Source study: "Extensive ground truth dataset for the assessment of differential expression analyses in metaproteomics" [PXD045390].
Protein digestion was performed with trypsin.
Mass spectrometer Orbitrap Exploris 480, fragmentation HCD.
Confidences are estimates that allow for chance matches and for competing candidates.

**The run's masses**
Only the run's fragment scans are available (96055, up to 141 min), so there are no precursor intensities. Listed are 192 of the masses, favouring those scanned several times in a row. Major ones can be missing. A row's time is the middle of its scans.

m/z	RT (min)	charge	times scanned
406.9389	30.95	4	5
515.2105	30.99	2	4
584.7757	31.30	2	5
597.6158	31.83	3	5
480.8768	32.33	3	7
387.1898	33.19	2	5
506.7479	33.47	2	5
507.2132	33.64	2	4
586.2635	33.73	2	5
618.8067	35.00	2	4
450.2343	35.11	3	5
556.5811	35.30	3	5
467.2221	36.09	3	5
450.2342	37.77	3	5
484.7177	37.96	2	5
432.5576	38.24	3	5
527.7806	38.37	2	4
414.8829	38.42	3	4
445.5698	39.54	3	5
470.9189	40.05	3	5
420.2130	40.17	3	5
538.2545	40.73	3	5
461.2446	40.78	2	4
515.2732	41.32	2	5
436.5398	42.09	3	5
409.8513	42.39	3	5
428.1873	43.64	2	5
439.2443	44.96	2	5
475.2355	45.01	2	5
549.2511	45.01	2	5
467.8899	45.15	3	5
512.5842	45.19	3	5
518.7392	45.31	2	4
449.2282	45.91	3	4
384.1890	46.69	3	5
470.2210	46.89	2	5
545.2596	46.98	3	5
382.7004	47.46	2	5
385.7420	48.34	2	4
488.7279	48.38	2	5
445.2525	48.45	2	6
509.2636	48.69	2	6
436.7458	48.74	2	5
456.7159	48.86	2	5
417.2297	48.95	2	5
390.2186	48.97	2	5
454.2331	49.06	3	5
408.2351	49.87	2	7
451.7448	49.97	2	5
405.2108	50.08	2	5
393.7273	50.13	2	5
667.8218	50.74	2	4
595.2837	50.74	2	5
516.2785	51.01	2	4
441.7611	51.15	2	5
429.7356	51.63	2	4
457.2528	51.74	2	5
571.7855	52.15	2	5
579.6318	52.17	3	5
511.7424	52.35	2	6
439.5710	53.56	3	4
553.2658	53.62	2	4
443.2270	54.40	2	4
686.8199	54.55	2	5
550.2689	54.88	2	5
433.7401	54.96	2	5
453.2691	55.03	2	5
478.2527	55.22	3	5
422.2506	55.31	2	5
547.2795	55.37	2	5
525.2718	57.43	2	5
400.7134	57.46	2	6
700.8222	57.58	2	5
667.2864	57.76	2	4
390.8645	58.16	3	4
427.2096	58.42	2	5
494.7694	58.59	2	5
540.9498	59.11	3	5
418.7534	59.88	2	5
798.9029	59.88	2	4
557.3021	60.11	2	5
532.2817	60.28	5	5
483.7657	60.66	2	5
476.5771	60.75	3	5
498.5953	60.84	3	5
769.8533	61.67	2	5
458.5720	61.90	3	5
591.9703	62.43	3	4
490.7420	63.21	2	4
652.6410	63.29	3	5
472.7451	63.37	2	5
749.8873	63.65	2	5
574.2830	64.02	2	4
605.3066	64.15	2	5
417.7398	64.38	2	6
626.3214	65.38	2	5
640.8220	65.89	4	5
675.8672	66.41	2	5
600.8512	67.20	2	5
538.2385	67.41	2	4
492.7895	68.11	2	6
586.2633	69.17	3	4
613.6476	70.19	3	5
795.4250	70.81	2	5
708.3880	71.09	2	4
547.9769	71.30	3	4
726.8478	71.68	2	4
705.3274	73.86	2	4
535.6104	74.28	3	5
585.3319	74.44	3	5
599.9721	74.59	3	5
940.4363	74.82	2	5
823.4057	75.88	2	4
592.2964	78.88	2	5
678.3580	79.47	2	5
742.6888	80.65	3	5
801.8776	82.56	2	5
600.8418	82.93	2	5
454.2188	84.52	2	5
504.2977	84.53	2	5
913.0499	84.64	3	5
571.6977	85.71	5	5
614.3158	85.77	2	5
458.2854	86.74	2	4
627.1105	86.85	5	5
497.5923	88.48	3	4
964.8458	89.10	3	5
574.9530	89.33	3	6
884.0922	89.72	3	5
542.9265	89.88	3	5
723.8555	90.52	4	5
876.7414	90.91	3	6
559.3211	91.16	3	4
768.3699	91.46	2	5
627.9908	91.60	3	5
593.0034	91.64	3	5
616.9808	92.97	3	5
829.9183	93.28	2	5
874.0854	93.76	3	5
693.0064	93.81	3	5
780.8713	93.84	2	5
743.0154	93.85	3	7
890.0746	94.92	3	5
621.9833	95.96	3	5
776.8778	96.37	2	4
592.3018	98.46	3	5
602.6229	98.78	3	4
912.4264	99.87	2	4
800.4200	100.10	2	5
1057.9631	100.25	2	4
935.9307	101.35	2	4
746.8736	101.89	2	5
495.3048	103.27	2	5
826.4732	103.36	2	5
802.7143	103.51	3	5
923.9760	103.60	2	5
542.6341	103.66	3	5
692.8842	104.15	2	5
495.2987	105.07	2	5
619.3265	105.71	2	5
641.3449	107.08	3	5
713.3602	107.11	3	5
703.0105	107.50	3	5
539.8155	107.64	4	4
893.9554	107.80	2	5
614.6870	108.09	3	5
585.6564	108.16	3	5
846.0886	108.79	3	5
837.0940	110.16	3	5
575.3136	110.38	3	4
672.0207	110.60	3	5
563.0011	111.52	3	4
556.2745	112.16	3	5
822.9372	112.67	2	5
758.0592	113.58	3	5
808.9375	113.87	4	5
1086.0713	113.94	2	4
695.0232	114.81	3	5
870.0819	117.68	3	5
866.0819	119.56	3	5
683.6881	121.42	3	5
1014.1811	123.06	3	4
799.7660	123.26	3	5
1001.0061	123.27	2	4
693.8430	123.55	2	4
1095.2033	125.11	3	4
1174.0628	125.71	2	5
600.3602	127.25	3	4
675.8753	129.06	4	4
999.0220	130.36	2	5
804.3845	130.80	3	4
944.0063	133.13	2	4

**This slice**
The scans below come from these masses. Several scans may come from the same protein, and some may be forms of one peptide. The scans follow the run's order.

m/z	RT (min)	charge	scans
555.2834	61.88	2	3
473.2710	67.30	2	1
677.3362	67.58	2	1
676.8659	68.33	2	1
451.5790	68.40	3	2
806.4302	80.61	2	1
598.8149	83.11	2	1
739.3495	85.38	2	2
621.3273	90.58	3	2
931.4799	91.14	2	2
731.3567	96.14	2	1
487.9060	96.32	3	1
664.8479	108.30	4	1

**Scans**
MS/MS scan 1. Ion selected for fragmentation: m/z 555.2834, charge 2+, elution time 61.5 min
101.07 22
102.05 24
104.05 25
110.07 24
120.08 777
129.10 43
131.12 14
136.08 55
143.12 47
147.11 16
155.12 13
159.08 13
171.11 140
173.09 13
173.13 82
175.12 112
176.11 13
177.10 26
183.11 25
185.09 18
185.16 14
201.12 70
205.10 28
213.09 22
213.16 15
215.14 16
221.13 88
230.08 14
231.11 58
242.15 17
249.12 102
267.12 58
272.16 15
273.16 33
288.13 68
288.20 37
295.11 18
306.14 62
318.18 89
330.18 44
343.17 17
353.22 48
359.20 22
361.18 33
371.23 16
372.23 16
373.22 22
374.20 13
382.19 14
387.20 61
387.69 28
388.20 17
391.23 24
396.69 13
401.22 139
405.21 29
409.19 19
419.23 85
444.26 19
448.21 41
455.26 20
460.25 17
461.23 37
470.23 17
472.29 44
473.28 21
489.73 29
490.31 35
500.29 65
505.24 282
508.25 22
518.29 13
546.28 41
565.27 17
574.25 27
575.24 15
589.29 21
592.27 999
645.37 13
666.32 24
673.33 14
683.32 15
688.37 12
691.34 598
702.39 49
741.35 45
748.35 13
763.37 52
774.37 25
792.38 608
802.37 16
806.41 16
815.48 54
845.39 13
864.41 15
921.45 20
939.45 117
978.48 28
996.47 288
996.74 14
What each peak is: {"175.12": "y1 +R", "361.18": "y3 +GE", "448.21": "y4 +S", "505.24": "y5 +G", "592.27": "y6 +S", "691.34": "y7 +V", "792.38": "y8 +T", "396.69": "y8^2", "939.45": "y9 +F", "470.23": "y9^2", "996.47": "y10 +G", "171.11": "b2 +LG", "318.18": "b3 +F", "419.23": "b4 +T", "518.29": "b5 +V", "806.41": "b9", "343.17": "y3-H2O", "574.25": "y6-H2O", "575.24": "y6-NH3", "673.33": "y7-H2O", "774.37": "y8-H2O", "387.69": "y8-H2O^2", "461.23": "y9-H2O^2", "489.73": "y10-H2O^2", "401.22": "b4-H2O", "500.29": "b5-H2O", "143.12": "a2", "391.23": "a4", "490.31": "a5", "546.28": "precursor-H2O^2", "173.13": "TV-CO internal", "177.10": "GF-CO internal", "183.11": "TV-H2O internal", "201.12": "TV internal", "205.10": "GF internal", "221.13": "FT-CO internal", "231.11": "FT-H2O internal", "249.12": "FT internal", "288.13": "GFT-H2O internal", "306.14": "GFT internal", "405.21": "GFTV internal", "102.05": "imm. E", "120.08": "imm. F"}
Peptide: LGFTVSGSGER, 0.99

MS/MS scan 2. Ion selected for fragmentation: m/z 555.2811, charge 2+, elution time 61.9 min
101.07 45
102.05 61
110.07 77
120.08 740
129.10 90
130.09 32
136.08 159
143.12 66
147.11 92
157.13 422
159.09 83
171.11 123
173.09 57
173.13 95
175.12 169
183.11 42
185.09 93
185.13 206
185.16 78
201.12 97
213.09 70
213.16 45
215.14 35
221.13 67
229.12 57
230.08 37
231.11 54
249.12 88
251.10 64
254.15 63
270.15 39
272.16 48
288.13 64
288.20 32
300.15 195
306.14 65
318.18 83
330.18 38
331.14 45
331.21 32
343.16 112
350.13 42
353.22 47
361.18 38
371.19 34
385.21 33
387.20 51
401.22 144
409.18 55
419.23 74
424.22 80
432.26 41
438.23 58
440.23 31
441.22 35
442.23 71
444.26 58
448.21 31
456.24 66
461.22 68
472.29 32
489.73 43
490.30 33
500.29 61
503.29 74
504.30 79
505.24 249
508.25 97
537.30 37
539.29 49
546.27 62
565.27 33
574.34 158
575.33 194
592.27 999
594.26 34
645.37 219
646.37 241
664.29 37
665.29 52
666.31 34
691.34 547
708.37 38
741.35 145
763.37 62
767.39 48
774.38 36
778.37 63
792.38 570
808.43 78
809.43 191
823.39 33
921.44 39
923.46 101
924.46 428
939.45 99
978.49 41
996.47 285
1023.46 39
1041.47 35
Same precursor as scan 1 and at about the same time. Recurring here: that scan's y3, y4, y5, y6, y7, y8, y9 and y10.
What each peak is: {"175.12": "y1 +R", "361.18": "y3 +GE", "448.21": "y4 +S", "505.24": "y5 +G", "592.27": "y6 +S", "691.34": "y7 +V", "792.38": "y8 +T", "939.45": "y9 +F", "996.47": "y10 +G", "171.11": "b2 +LG", "318.18": "b3 +F", "419.23": "b4 +T", "774.38": "y8-H2O", "921.44": "y9-H2O", "461.22": "y9-H2O^2", "489.73": "y10-H2O^2", "401.22": "b4-H2O", "500.29": "b5-H2O", "143.12": "a2", "546.27": "precursor-H2O^2", "173.13": "TV-CO internal", "183.11": "TV-H2O internal", "201.12": "TV internal", "221.13": "FT-CO internal", "231.11": "FT-H2O internal", "249.12": "FT internal", "288.13": "GFT-H2O internal", "306.14": "GFT internal", "102.05": "imm. E", "120.08": "imm. F"}
Peptide: LGFTVSGSGER, 0.99
Looks chimeric with: ALDYAAATGVR (2+, m/z 554.29): b2 185.13, b3 300.15, y3 331.21, y4 432.26, y5 503.29, y7 645.37, y8 808.43, y9 923.46

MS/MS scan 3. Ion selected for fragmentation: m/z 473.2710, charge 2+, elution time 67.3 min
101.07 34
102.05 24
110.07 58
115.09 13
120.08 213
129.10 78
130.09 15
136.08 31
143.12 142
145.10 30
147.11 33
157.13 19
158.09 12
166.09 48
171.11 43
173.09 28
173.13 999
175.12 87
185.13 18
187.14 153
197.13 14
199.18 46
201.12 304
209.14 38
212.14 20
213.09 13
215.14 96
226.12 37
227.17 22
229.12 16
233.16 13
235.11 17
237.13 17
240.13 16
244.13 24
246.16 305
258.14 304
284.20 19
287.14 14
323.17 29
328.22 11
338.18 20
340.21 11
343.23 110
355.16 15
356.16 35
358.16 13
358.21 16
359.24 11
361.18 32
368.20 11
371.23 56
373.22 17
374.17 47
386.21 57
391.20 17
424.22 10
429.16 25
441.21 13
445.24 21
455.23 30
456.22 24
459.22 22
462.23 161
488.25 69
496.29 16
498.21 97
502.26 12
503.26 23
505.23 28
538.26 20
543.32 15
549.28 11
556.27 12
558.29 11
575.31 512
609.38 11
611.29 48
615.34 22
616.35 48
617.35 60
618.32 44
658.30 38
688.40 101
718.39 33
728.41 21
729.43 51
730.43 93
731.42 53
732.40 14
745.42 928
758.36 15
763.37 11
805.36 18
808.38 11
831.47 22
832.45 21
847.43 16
What each peak is: {"175.12": "y1 +R", "246.16": "y2 +A", "361.18": "y3 +D", "462.23": "y4 +T", "575.31": "y5 +I", "688.40": "y6 +I", "745.42": "y7 +G", "201.12": "b2 +SL", "258.14": "b3 +G", "371.23": "b4 +I", "158.09": "y1-NH3", "558.29": "y5-NH3", "240.13": "b3-H2O", "173.13": "a2", "343.23": "a4", "143.12": "LG-CO internal", "171.11": "LG internal", "187.14": "IT-CO internal", "197.13": "IT-H2O internal", "199.18": "II-CO internal", "215.14": "IT internal", "227.17": "II internal", "284.20": "LGI internal", "328.22": "IIT internal"}
Peptide: SLGIITDAR, 0.99
Looks chimeric with: TAGQTPPQF (2+, m/z 473.74): y1 166.09, b2 173.09, y3 391.20, b5 459.22, y4 488.25, b6 556.27

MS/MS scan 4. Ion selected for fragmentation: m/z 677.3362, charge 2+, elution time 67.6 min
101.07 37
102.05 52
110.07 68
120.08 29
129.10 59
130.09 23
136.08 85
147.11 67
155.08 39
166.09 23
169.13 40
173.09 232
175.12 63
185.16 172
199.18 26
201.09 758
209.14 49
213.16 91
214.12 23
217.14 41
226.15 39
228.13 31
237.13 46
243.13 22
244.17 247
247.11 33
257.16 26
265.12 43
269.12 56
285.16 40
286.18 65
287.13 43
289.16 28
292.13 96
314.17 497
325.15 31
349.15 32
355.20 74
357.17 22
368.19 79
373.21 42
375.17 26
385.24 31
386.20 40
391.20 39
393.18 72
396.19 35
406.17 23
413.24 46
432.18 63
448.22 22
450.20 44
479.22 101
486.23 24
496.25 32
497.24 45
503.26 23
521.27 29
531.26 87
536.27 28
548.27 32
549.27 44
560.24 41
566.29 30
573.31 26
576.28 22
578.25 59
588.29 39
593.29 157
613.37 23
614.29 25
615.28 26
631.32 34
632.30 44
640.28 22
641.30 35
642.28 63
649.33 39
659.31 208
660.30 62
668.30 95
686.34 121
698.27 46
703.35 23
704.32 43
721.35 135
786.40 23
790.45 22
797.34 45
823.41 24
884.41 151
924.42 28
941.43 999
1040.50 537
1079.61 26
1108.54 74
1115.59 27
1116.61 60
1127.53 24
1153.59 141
What each peak is: {"147.11": "y1 +K", "244.17": "y2 +P", "373.21": "y3 +E", "536.27": "y4 +Y", "593.29": "y5 +G", "721.35": "y6 +Q", "884.41": "y7 +Y", "941.43": "y8 +G", "1040.50": "y9 +V", "1153.59": "y10 +I", "201.09": "b2 +AE", "314.17": "b3 +I", "413.24": "b4 +V", "129.10": "y1-H2O", "130.09": "y1-NH3", "226.15": "y2-H2O", "355.20": "y3-H2O", "704.32": "y6-NH3", "924.42": "y8-NH3", "173.09": "a2", "286.18": "a3", "385.24": "a4", "185.16": "IV-CO internal", "213.16": "IV internal", "243.13": "EI internal", "292.13": "YQ internal", "349.15": "GYQ internal", "406.17": "GYQG internal", "448.22": "VGYQ internal", "101.07": "imm. Q", "102.05": "imm. E", "136.08": "imm. Y"}
Peptide: AEIVGYQGYEPK, 0.99

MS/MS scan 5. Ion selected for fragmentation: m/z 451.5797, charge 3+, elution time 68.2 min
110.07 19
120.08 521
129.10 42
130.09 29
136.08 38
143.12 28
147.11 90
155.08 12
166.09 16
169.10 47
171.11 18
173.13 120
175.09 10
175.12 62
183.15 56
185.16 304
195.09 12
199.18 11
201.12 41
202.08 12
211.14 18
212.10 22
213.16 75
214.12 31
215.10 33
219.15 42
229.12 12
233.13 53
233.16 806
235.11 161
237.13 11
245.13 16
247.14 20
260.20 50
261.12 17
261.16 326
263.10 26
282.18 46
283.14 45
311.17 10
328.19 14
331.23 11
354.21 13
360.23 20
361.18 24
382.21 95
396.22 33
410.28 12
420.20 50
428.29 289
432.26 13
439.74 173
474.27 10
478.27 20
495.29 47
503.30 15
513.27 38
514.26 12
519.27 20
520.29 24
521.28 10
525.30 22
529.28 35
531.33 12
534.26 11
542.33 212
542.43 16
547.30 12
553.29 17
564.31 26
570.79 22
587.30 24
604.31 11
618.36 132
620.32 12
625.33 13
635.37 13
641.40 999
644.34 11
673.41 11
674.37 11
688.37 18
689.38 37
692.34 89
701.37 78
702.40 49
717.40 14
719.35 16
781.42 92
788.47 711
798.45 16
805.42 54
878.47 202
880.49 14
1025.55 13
What each peak is: {"175.12": "y1 +R", "531.33": "y4 +EVK", "618.36": "y5 +S", "781.42": "y6 +Y", "878.47": "y7 +P", "439.74": "y7^2", "1025.55": "y8 +F", "513.27": "y8^2", "570.79": "y9^2 +D", "620.32": "y10^2 +V", "213.16": "b2 +IV", "328.19": "b3 +D", "382.21": "y6-H2O^2", "185.16": "a2", "120.08": "imm. F", "136.08": "imm. Y"}
Peptide: IVDFPYSEVKR, 0.99

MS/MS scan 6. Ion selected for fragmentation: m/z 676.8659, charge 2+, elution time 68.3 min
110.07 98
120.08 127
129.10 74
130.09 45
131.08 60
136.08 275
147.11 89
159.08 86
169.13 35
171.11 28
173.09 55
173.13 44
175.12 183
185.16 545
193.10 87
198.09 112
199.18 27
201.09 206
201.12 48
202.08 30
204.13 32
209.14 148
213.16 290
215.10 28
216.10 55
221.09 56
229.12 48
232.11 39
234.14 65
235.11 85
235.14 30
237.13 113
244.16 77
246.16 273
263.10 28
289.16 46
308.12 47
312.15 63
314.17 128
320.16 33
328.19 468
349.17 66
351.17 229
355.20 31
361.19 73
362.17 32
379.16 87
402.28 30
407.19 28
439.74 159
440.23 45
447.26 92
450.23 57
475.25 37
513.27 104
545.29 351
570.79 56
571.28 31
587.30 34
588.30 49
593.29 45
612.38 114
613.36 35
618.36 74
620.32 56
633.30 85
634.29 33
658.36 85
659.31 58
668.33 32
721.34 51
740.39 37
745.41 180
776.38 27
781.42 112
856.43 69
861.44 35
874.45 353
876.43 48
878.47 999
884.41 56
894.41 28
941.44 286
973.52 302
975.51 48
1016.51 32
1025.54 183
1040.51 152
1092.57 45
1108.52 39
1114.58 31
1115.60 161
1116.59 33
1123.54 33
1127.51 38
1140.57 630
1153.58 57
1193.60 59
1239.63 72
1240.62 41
Same neutral mass as scan 5, at another charge and at about the same time. The peaks in common include scan 5's y5, y6, y7, y7^2, y8, y8^2, y9^2 and y10^2.
What each peak is: {"175.12": "y1 +R", "402.28": "y3 +VK", "618.36": "y5 +SE", "781.42": "y6 +Y", "878.47": "y7 +P", "439.74": "y7^2", "1025.54": "y8 +F", "513.27": "y8^2", "1140.57": "y9 +D", "570.79": "y9^2", "1239.63": "y10 +V", "620.32": "y10^2", "213.16": "b2 +IV", "328.19": "b3 +D", "475.25": "b4 +F", "861.44": "y7-NH3", "1123.54": "y9-NH3", "185.16": "a2", "201.12": "EV-CO internal", "215.10": "VD internal", "229.12": "EV internal", "235.11": "DF-CO internal", "263.10": "DF internal", "362.17": "VDF internal", "120.08": "imm. F", "136.08": "imm. Y"}
Peptide: IVDFPYSEVKR, 0.99
Looks chimeric with: ASGYVESLPVDSK (2+, m/z 676.34): y1 147.11, b2 159.08, b3 216.10, y2 234.14, y3 349.17, b4 379.16, y5 545.29, y7 745.41, y8 874.45, y9 973.52, y11 1193.60

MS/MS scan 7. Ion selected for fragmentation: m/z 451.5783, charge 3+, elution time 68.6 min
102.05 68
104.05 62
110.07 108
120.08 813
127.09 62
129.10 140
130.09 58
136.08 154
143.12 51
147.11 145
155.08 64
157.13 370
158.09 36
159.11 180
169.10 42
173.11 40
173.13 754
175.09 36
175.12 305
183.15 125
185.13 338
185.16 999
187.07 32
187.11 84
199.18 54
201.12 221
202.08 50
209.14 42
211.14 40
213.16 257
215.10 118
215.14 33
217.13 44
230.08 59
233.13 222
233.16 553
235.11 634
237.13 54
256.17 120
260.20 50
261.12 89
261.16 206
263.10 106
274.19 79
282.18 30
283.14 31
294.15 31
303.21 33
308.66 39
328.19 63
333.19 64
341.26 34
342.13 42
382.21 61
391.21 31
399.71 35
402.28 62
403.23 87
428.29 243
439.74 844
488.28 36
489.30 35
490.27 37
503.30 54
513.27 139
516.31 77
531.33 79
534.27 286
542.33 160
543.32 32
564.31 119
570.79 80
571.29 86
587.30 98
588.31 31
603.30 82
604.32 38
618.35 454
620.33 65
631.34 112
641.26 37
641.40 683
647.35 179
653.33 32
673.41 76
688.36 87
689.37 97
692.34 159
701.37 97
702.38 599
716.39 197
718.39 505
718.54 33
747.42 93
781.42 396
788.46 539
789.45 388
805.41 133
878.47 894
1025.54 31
Same neutral mass as scan 6, in a different charge state and at about the same time. Shared peaks include scan 6's y3, y5, y6, y7, y7^2, y8, y8^2 and y9^2.
What each peak is: {"175.12": "y1 +R", "303.21": "y2 +K", "402.28": "y3 +V", "531.33": "y4 +E", "618.35": "y5 +S", "781.42": "y6 +Y", "391.21": "y6^2", "878.47": "y7 +P", "439.74": "y7^2", "1025.54": "y8 +F", "513.27": "y8^2", "570.79": "y9^2 +D", "213.16": "b2 +IV", "328.19": "b3 +D", "158.09": "y1-NH3", "382.21": "y6-H2O^2", "185.16": "a2", "102.05": "imm. E", "120.08": "imm. F", "136.08": "imm. Y", "571.29": "y9^2+i"}
Peptide: IVDFPYSEVKR, 0.99

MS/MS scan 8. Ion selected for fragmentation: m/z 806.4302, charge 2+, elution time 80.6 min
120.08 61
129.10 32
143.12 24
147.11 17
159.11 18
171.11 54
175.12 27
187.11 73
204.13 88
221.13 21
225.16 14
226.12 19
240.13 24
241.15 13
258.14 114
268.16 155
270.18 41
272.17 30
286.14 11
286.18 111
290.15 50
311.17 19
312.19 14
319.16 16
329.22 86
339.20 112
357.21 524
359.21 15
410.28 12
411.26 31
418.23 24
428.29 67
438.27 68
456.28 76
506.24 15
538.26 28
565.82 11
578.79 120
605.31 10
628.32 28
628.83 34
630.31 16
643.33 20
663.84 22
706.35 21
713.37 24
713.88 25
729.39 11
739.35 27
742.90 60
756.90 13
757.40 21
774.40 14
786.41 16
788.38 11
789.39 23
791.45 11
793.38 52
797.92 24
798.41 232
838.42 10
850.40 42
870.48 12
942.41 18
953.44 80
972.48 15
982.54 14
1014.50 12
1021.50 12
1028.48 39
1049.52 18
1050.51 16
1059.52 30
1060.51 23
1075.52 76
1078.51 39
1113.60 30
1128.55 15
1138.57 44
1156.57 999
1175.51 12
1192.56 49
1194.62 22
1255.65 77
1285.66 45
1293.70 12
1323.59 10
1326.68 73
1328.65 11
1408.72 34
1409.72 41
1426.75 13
What each peak is: {"147.11": "y1 +K", "204.13": "y2 +G", "319.16": "y3 +D", "418.23": "y4 +V", "630.31": "y6 +PD", "786.41": "y7 +R", "972.48": "y8 +W", "1059.52": "y9 +S", "1156.57": "y10 +P", "578.79": "y10^2", "1255.65": "y11 +V", "628.32": "y11^2", "1326.68": "y12 +A", "663.84": "y12^2", "713.37": "y13^2 +V", "756.90": "y14^2 +S", "187.11": "b2 +VS", "286.18": "b3 +V", "357.21": "b4 +A", "456.28": "b5 +V", "982.54": "b9", "1194.62": "b11 +PD", "1293.70": "b12 +V", "1408.72": "b13 +D", "129.10": "y1-H2O", "1138.57": "y10-H2O", "268.16": "b3-H2O", "339.20": "b4-H2O", "438.27": "b5-H2O", "159.11": "a2", "329.22": "a4", "428.29": "a5", "797.92": "precursor-NH3^2", "143.12": "VA-CO internal", "171.11": "VA internal", "240.13": "SVA-H2O internal", "258.14": "SVA internal", "270.18": "VAV internal", "739.35": "PSWRPD internal", "628.83": "y11^2+i", "713.88": "y13^2+i", "757.40": "y14^2+i"}
Peptide: VSVAVPSWRPDVDGK, 0.99

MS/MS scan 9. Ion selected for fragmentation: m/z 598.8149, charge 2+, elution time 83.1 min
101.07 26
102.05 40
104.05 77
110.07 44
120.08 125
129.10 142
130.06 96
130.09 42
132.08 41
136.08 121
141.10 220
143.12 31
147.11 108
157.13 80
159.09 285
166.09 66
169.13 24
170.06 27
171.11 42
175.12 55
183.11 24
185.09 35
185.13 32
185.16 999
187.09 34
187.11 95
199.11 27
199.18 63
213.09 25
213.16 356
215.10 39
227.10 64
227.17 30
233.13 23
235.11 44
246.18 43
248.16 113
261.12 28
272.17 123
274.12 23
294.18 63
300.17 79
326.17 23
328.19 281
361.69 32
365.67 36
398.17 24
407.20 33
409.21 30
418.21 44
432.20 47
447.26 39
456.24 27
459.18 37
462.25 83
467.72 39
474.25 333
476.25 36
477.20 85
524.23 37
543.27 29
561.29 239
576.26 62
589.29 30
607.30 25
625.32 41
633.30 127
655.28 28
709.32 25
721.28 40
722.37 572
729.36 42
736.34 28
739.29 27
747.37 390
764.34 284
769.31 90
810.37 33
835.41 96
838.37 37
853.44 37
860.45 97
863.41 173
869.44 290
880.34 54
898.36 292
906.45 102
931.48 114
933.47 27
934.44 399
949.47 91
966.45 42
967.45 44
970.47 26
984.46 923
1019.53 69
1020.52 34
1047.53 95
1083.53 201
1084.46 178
Relative to scan 7, the neutral mass is about 156.10 Da lighter. Shared peaks include scan 7's b2 and b3. Moved by the same mass: scan 7's y2 to 147.11 (y1 here), y3 to 246.18 (y2 here), y5 to 462.25 (y4 here), y6 to 625.32 (y5 here), y7 to 722.37 (y6 here).
What each peak is: {"147.11": "y1 +K", "246.18": "y2 +V", "462.25": "y4 +SE", "625.32": "y5 +Y", "722.37": "y6 +P", "361.69": "y6^2", "869.44": "y7 +F", "984.46": "y8 +D", "1083.53": "y9 +V", "213.16": "b2 +IV", "328.19": "b3 +D", "129.10": "y1-H2O", "130.09": "y1-NH3", "966.45": "y8-H2O", "185.16": "a2", "477.20": "PYSE internal", "576.26": "PYSEV internal", "102.05": "imm. E", "120.08": "imm. F", "136.08": "imm. Y", "967.45": "y8-H2O+i"}
Peptide: IVDFPYSEVK, 0.99
Looks chimeric with: YSRPEMVAIWSPETK (3+, m/z 598.63): y2 248.16, b3 407.20, y4 474.25, y5 561.29, b5 633.30, y6 747.37, b6 764.34, y7 860.45, b7 863.41, b8 934.44, b9 1047.53

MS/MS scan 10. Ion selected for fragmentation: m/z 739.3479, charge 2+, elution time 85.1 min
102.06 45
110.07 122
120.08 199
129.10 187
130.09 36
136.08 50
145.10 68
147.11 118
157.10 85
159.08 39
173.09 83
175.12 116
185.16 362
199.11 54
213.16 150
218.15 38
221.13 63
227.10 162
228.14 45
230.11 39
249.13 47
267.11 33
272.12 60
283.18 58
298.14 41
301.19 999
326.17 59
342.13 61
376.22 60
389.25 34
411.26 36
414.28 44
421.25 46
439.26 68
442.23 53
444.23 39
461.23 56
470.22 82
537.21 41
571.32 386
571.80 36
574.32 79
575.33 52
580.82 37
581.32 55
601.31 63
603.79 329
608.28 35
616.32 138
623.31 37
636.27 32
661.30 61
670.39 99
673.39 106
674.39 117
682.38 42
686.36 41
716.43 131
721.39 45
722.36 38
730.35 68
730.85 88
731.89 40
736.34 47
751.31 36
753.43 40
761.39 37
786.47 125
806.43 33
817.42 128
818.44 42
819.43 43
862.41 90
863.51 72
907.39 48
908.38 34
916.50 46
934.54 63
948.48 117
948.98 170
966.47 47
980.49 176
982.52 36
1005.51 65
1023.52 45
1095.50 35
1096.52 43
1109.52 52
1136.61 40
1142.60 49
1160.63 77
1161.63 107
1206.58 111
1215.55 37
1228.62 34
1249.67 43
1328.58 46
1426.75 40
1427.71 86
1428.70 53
What each peak is: {"175.12": "y1 +R", "571.32": "y5", "670.39": "y6 +V", "817.42": "y7 +M[Oxidation]", "980.49": "y8 +Y", "1109.52": "y9 +E", "1206.58": "y10 +P", "603.79": "y10^2", "661.30": "y11^2 +D", "157.10": "b2 +GV", "272.12": "b3 +D", "907.39": "b8", "571.80": "y10-CH4SO^2", "129.10": "a2", "730.35": "precursor-H2O^2", "730.85": "precursor-NH3^2", "342.13": "DPE internal", "102.06": "imm. E", "136.08": "imm. Y"}
Peptide: GVDPEYM[Oxidation]VPGLER, 0.90

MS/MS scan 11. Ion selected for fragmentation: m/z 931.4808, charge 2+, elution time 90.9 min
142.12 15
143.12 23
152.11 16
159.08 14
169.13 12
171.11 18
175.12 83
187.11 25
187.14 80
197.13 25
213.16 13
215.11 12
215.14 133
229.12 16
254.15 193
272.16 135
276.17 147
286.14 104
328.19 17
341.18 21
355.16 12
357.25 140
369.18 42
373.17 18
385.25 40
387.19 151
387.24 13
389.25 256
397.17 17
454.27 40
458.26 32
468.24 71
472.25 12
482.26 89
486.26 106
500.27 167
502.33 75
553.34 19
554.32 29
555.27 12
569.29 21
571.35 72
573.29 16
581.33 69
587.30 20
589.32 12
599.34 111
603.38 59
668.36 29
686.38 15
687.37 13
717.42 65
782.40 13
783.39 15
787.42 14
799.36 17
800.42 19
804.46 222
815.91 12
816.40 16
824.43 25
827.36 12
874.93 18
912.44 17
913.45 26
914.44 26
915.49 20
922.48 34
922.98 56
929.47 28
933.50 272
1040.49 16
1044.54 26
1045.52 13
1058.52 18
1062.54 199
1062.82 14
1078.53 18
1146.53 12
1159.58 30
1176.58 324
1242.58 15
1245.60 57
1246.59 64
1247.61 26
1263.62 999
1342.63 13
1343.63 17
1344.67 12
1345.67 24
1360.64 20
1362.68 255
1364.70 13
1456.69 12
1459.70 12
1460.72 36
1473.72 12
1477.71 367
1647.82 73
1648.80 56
What each peak is: {"175.12": "y1 +R", "276.17": "y2 +T", "389.25": "y3 +L", "502.33": "y4 +I", "603.38": "y5 +T", "717.42": "y6 +N", "804.46": "y7 +S", "933.50": "y8 +E", "1062.54": "y9 +E", "1176.58": "y10 +N", "1263.62": "y11 +S", "1362.68": "y12 +V", "1477.71": "y13 +D", "1647.82": "y15 +GL", "874.93": "y16^2 +T", "215.14": "b2 +LT", "272.16": "b3 +G", "385.25": "b4 +L", "500.27": "b5 +D", "599.34": "b6 +V", "686.38": "b7 +S", "800.42": "b8 +N", "929.47": "b9 +E", "1360.64": "b13", "1473.72": "b14 +I", "787.42": "y7-NH3", "915.49": "y8-H2O", "1044.54": "y9-H2O", "1045.52": "y9-NH3", "1245.60": "y11-H2O", "1246.59": "y11-NH3", "1344.67": "y12-H2O", "1345.67": "y12-NH3", "1459.70": "y13-H2O", "197.13": "b2-H2O", "254.15": "b3-H2O", "482.26": "b5-H2O", "581.33": "b6-H2O", "668.36": "b7-H2O", "782.40": "b8-H2O", "783.39": "b8-NH3", "912.44": "b9-NH3", "1040.49": "b10-H2O", "1456.69": "b14-NH3", "187.14": "a2", "357.25": "a4", "571.35": "a6", "922.48": "precursor-H2O^2", "922.98": "precursor-NH3^2", "143.12": "GL-CO internal", "159.08": "TG internal", "171.11": "GL internal", "187.11": "VS internal", "229.12": "LD internal", "286.14": "GLD internal", "328.19": "LDV internal", "387.19": "TGLD internal"}
Peptide: LTGLDVSNEESNTILTR, 0.99

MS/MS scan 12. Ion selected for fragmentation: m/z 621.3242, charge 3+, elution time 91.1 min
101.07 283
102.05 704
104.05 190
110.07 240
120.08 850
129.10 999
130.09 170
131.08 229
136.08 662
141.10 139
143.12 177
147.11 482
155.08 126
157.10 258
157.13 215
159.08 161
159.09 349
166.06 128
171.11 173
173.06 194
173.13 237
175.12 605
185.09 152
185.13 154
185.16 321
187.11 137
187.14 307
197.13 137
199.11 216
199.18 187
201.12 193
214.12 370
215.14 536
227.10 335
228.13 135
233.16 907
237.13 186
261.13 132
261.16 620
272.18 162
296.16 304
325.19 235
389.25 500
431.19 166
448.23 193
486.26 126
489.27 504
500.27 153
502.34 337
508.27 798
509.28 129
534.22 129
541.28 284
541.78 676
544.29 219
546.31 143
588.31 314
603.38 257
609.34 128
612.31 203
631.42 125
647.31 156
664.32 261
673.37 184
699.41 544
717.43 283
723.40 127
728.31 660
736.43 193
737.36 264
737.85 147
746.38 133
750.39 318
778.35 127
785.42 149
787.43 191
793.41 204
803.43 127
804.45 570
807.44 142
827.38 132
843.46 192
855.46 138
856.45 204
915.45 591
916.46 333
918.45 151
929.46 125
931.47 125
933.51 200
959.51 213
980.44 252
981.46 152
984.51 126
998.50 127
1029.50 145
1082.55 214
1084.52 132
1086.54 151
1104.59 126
Same neutral mass as scan 11, in a different charge state and at about the same time. The peaks in common include that scan's b9, y1, y3, y4, y5, y6, y7 and y8.
What each peak is: {"175.12": "y1 +R", "389.25": "y3 +LT", "502.34": "y4 +I", "603.38": "y5 +T", "717.43": "y6 +N", "804.45": "y7 +S", "933.51": "y8 +E", "215.14": "b2 +LT", "500.27": "b5 +GLD", "929.46": "b9", "699.41": "y6-H2O", "787.43": "y7-NH3", "916.46": "y8-NH3", "197.13": "b2-H2O", "187.14": "a2", "931.47": "precursor^2", "102.05": "imm. E"}
Peptide: LTGLDVSNEESNTILTR, 0.99

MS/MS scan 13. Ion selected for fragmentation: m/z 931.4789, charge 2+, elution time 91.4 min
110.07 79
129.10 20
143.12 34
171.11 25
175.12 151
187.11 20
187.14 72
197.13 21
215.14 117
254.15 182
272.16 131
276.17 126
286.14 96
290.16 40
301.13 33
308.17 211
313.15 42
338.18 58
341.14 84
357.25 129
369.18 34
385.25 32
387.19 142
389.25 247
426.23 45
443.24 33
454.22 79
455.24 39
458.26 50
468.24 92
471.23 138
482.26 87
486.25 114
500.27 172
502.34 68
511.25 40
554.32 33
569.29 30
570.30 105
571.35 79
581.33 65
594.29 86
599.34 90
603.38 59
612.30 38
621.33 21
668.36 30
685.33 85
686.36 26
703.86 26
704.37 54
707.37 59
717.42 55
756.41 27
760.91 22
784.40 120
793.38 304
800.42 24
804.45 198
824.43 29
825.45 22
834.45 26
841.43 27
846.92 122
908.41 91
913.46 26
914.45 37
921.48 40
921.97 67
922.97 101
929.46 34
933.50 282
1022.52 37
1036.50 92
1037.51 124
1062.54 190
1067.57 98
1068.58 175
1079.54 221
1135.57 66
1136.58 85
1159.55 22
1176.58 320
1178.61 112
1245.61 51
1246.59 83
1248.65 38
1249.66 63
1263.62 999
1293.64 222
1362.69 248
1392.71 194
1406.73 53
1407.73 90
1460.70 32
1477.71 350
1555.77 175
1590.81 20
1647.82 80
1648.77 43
The same precursor as scan 11 and at about the same time. Recurring here: that scan's y7, y8, y9, y10, y11, y12, y13 and y15.
What each peak is: {"175.12": "y1 +R", "276.17": "y2 +T", "389.25": "y3 +L", "502.34": "y4 +I", "603.38": "y5 +T", "717.42": "y6 +N", "804.45": "y7 +S", "933.50": "y8 +E", "1062.54": "y9 +E", "1176.58": "y10 +N", "1263.62": "y11 +S", "1362.69": "y12 +V", "1477.71": "y13 +D", "1590.81": "y14 +L", "1647.82": "y15 +G", "215.14": "b2 +LT", "272.16": "b3 +G", "385.25": "b4 +L", "500.27": "b5 +D", "599.34": "b6 +V", "686.36": "b7 +S", "800.42": "b8 +N", "929.46": "b9 +E", "1159.55": "y10-NH3", "1245.61": "y11-H2O", "1246.59": "y11-NH3", "197.13": "b2-H2O", "254.15": "b3-H2O", "482.26": "b5-H2O", "581.33": "b6-H2O", "668.36": "b7-H2O", "187.14": "a2", "357.25": "a4", "571.35": "a6", "922.97": "precursor-NH3^2", "143.12": "GL-CO internal", "171.11": "GL internal", "187.11": "VS internal", "286.14": "GLD internal", "387.19": "TGLD internal"}
Peptide: LTGLDVSNEESNTILTR, 0.99

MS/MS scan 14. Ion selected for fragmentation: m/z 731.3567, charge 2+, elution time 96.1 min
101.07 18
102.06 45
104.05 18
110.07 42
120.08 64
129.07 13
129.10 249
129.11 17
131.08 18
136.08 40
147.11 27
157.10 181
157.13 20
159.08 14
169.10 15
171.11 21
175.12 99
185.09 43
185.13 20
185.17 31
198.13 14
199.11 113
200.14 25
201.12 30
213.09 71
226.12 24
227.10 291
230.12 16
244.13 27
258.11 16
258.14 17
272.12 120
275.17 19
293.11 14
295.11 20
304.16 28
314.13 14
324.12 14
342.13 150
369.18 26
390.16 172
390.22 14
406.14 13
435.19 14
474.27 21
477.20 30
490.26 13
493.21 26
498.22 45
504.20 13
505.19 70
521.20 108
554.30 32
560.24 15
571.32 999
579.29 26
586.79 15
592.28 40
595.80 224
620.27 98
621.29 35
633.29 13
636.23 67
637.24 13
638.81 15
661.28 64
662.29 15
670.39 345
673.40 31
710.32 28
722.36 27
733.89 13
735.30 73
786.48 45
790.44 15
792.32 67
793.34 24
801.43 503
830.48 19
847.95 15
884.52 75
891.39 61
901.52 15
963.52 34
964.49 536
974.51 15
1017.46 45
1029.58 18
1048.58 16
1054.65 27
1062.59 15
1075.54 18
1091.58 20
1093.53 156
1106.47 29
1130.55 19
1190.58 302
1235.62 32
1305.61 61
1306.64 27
Against scan 10, this peptide measures about 15.98 Da lighter. Recurring here: that scan's b2, b3, y1, y5 and y6. Shifted by that mass: scan 10's b8 to 891.39, y7 to 801.43, y8 to 964.49, y9 to 1093.53, y10 to 1190.58.
What each peak is: {"175.12": "y1 +R", "304.16": "y2 +E", "474.27": "y4 +GL", "571.32": "y5 +P", "670.39": "y6 +V", "801.43": "y7 +M", "964.49": "y8 +Y", "1093.53": "y9 +E", "1190.58": "y10 +P", "595.80": "y10^2", "1305.61": "y11 +D", "157.10": "b2 +GV", "272.12": "b3 +D", "369.18": "b4 +P", "498.22": "b5 +E", "661.28": "b6 +Y", "792.32": "b7 +M", "891.39": "b8 +V", "586.79": "y10-H2O^2", "129.10": "a2", "244.13": "a3", "171.11": "GL internal", "185.09": "DP-CO internal", "199.11": "PE-CO internal", "213.09": "DP internal", "227.10": "PE internal", "293.11": "EY internal", "295.11": "YM internal", "324.12": "DPE-H2O internal", "342.13": "DPE internal", "390.16": "PEY internal", "505.19": "DPEY internal", "521.20": "PEYM internal", "620.27": "PEYMV internal", "102.06": "imm. E", "104.05": "imm. M", "129.11": "imm. R", "136.08": "imm. Y"}
Peptide: GVDPEYMVPGLER, 0.99

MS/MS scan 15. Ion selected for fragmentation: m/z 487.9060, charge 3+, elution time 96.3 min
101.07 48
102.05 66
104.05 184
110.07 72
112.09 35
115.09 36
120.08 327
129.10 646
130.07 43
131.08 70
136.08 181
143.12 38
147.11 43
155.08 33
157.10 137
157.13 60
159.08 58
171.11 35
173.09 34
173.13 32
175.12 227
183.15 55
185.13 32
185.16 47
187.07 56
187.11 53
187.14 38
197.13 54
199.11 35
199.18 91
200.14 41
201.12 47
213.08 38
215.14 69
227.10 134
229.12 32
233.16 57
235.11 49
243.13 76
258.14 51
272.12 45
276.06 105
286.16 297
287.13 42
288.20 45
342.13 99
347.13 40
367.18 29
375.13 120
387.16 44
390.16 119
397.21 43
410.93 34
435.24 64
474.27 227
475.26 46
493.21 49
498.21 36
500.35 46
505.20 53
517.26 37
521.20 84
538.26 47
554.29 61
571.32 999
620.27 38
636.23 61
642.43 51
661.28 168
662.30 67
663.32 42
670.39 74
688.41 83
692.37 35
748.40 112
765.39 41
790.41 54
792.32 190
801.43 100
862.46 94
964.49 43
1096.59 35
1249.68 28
Same neutral mass as scan 14, in a different charge state and at about the same time. The peaks in common include that scan's b6, b7, y1, y4, y5, y6, y7 and y8.
What each peak is: {"175.12": "y1 +R", "474.27": "y4 +GLE", "571.32": "y5 +P", "286.16": "y5^2", "670.39": "y6 +V", "801.43": "y7 +M", "964.49": "y8 +Y", "157.10": "b2 +GV", "272.12": "b3 +D", "498.21": "b5 +PE", "661.28": "b6 +Y", "792.32": "b7 +M", "287.13": "y2-NH3", "554.29": "y5-NH3", "538.26": "y9-H2O^2", "129.10": "a2", "143.12": "GL-CO internal", "155.08": "PG internal", "171.11": "GL internal", "197.13": "VP internal", "199.11": "PE-CO internal", "213.08": "DP internal", "215.14": "LE-CO internal", "227.10": "PE internal", "243.13": "LE internal", "342.13": "DPE internal", "390.16": "PEY internal", "397.21": "PGLE internal", "521.20": "PEYM internal", "620.27": "PEYMV internal", "102.05": "imm. E", "104.05": "imm. M", "112.09": "imm. R-NH3", "136.08": "imm. Y"}
Peptide: GVDPEYMVPGLER, 0.99

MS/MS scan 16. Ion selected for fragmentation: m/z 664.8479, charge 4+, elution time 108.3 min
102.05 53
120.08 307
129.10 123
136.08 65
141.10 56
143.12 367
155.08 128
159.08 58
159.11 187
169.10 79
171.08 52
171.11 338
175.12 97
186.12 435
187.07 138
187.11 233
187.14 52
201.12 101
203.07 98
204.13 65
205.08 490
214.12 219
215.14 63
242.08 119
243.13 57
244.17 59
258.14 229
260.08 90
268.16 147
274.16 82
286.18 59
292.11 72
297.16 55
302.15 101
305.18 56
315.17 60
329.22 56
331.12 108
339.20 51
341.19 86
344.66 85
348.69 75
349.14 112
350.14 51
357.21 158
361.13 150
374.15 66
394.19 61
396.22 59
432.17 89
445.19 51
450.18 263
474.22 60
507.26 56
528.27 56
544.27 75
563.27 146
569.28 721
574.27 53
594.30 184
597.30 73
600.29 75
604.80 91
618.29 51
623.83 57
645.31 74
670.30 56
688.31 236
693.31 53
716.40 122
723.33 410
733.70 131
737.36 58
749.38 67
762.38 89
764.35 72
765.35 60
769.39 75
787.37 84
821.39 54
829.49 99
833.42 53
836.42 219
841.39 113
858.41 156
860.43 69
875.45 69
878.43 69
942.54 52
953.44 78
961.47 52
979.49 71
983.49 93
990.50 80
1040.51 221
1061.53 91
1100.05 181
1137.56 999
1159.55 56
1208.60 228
What each peak is: {"175.12": "y1 +R", "762.38": "y6", "875.45": "y7 +L", "990.50": "y8 +D", "1061.53": "y9 +A", "623.83": "y11^2 +GK", "1100.05": "y19^2", "733.70": "y19^3", "187.11": "b2 +VS", "286.18": "b3 +V", "357.21": "b4 +A", "645.31": "y5-H2O", "169.10": "b2-H2O", "268.16": "b3-H2O", "339.20": "b4-H2O", "159.11": "a2", "329.22": "a4", "102.05": "imm. E"}
Peptide: VSVAVPSWRPDVDGKADLVEEVMR via the M+2 peak, 0.90

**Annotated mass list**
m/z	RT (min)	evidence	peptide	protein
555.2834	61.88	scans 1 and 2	LGFTVSGSGER	pheT
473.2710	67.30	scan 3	SLGIITDAR	pheT
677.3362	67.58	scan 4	AEIVGYQGYEPK	pheT
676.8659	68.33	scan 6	IVDFPYSEVKR	pheT
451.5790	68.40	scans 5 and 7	IVDFPYSEVKR	pheT
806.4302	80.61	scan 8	VSVAVPSWRPDVDGK	pheT
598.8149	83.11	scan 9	IVDFPYSEVK	pheT
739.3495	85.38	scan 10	GVDPEYM[Oxidation]VPGLER	pheT
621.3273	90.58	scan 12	LTGLDVSNEESNTILTR	pheT
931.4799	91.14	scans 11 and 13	LTGLDVSNEESNTILTR	pheT
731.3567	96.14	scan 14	GVDPEYMVPGLER	pheT
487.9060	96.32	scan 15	GVDPEYMVPGLER	pheT
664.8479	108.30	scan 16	VSVAVPSWRPDVDGKADLVEEVMR via the M+2 peak	pheT

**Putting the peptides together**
- Scans 1, 2, 3, 4, 5, 6, 7, 8, 9, 10, 11, 12, 13, 14, 15 and 16: 9 peptides of Phenylalanine--tRNA ligase beta subunit (pheT, Q1MMP2, Rhizobium johnstonii). These scans cover residues 350-358, 364-376 and 392-466 of its 807 residues.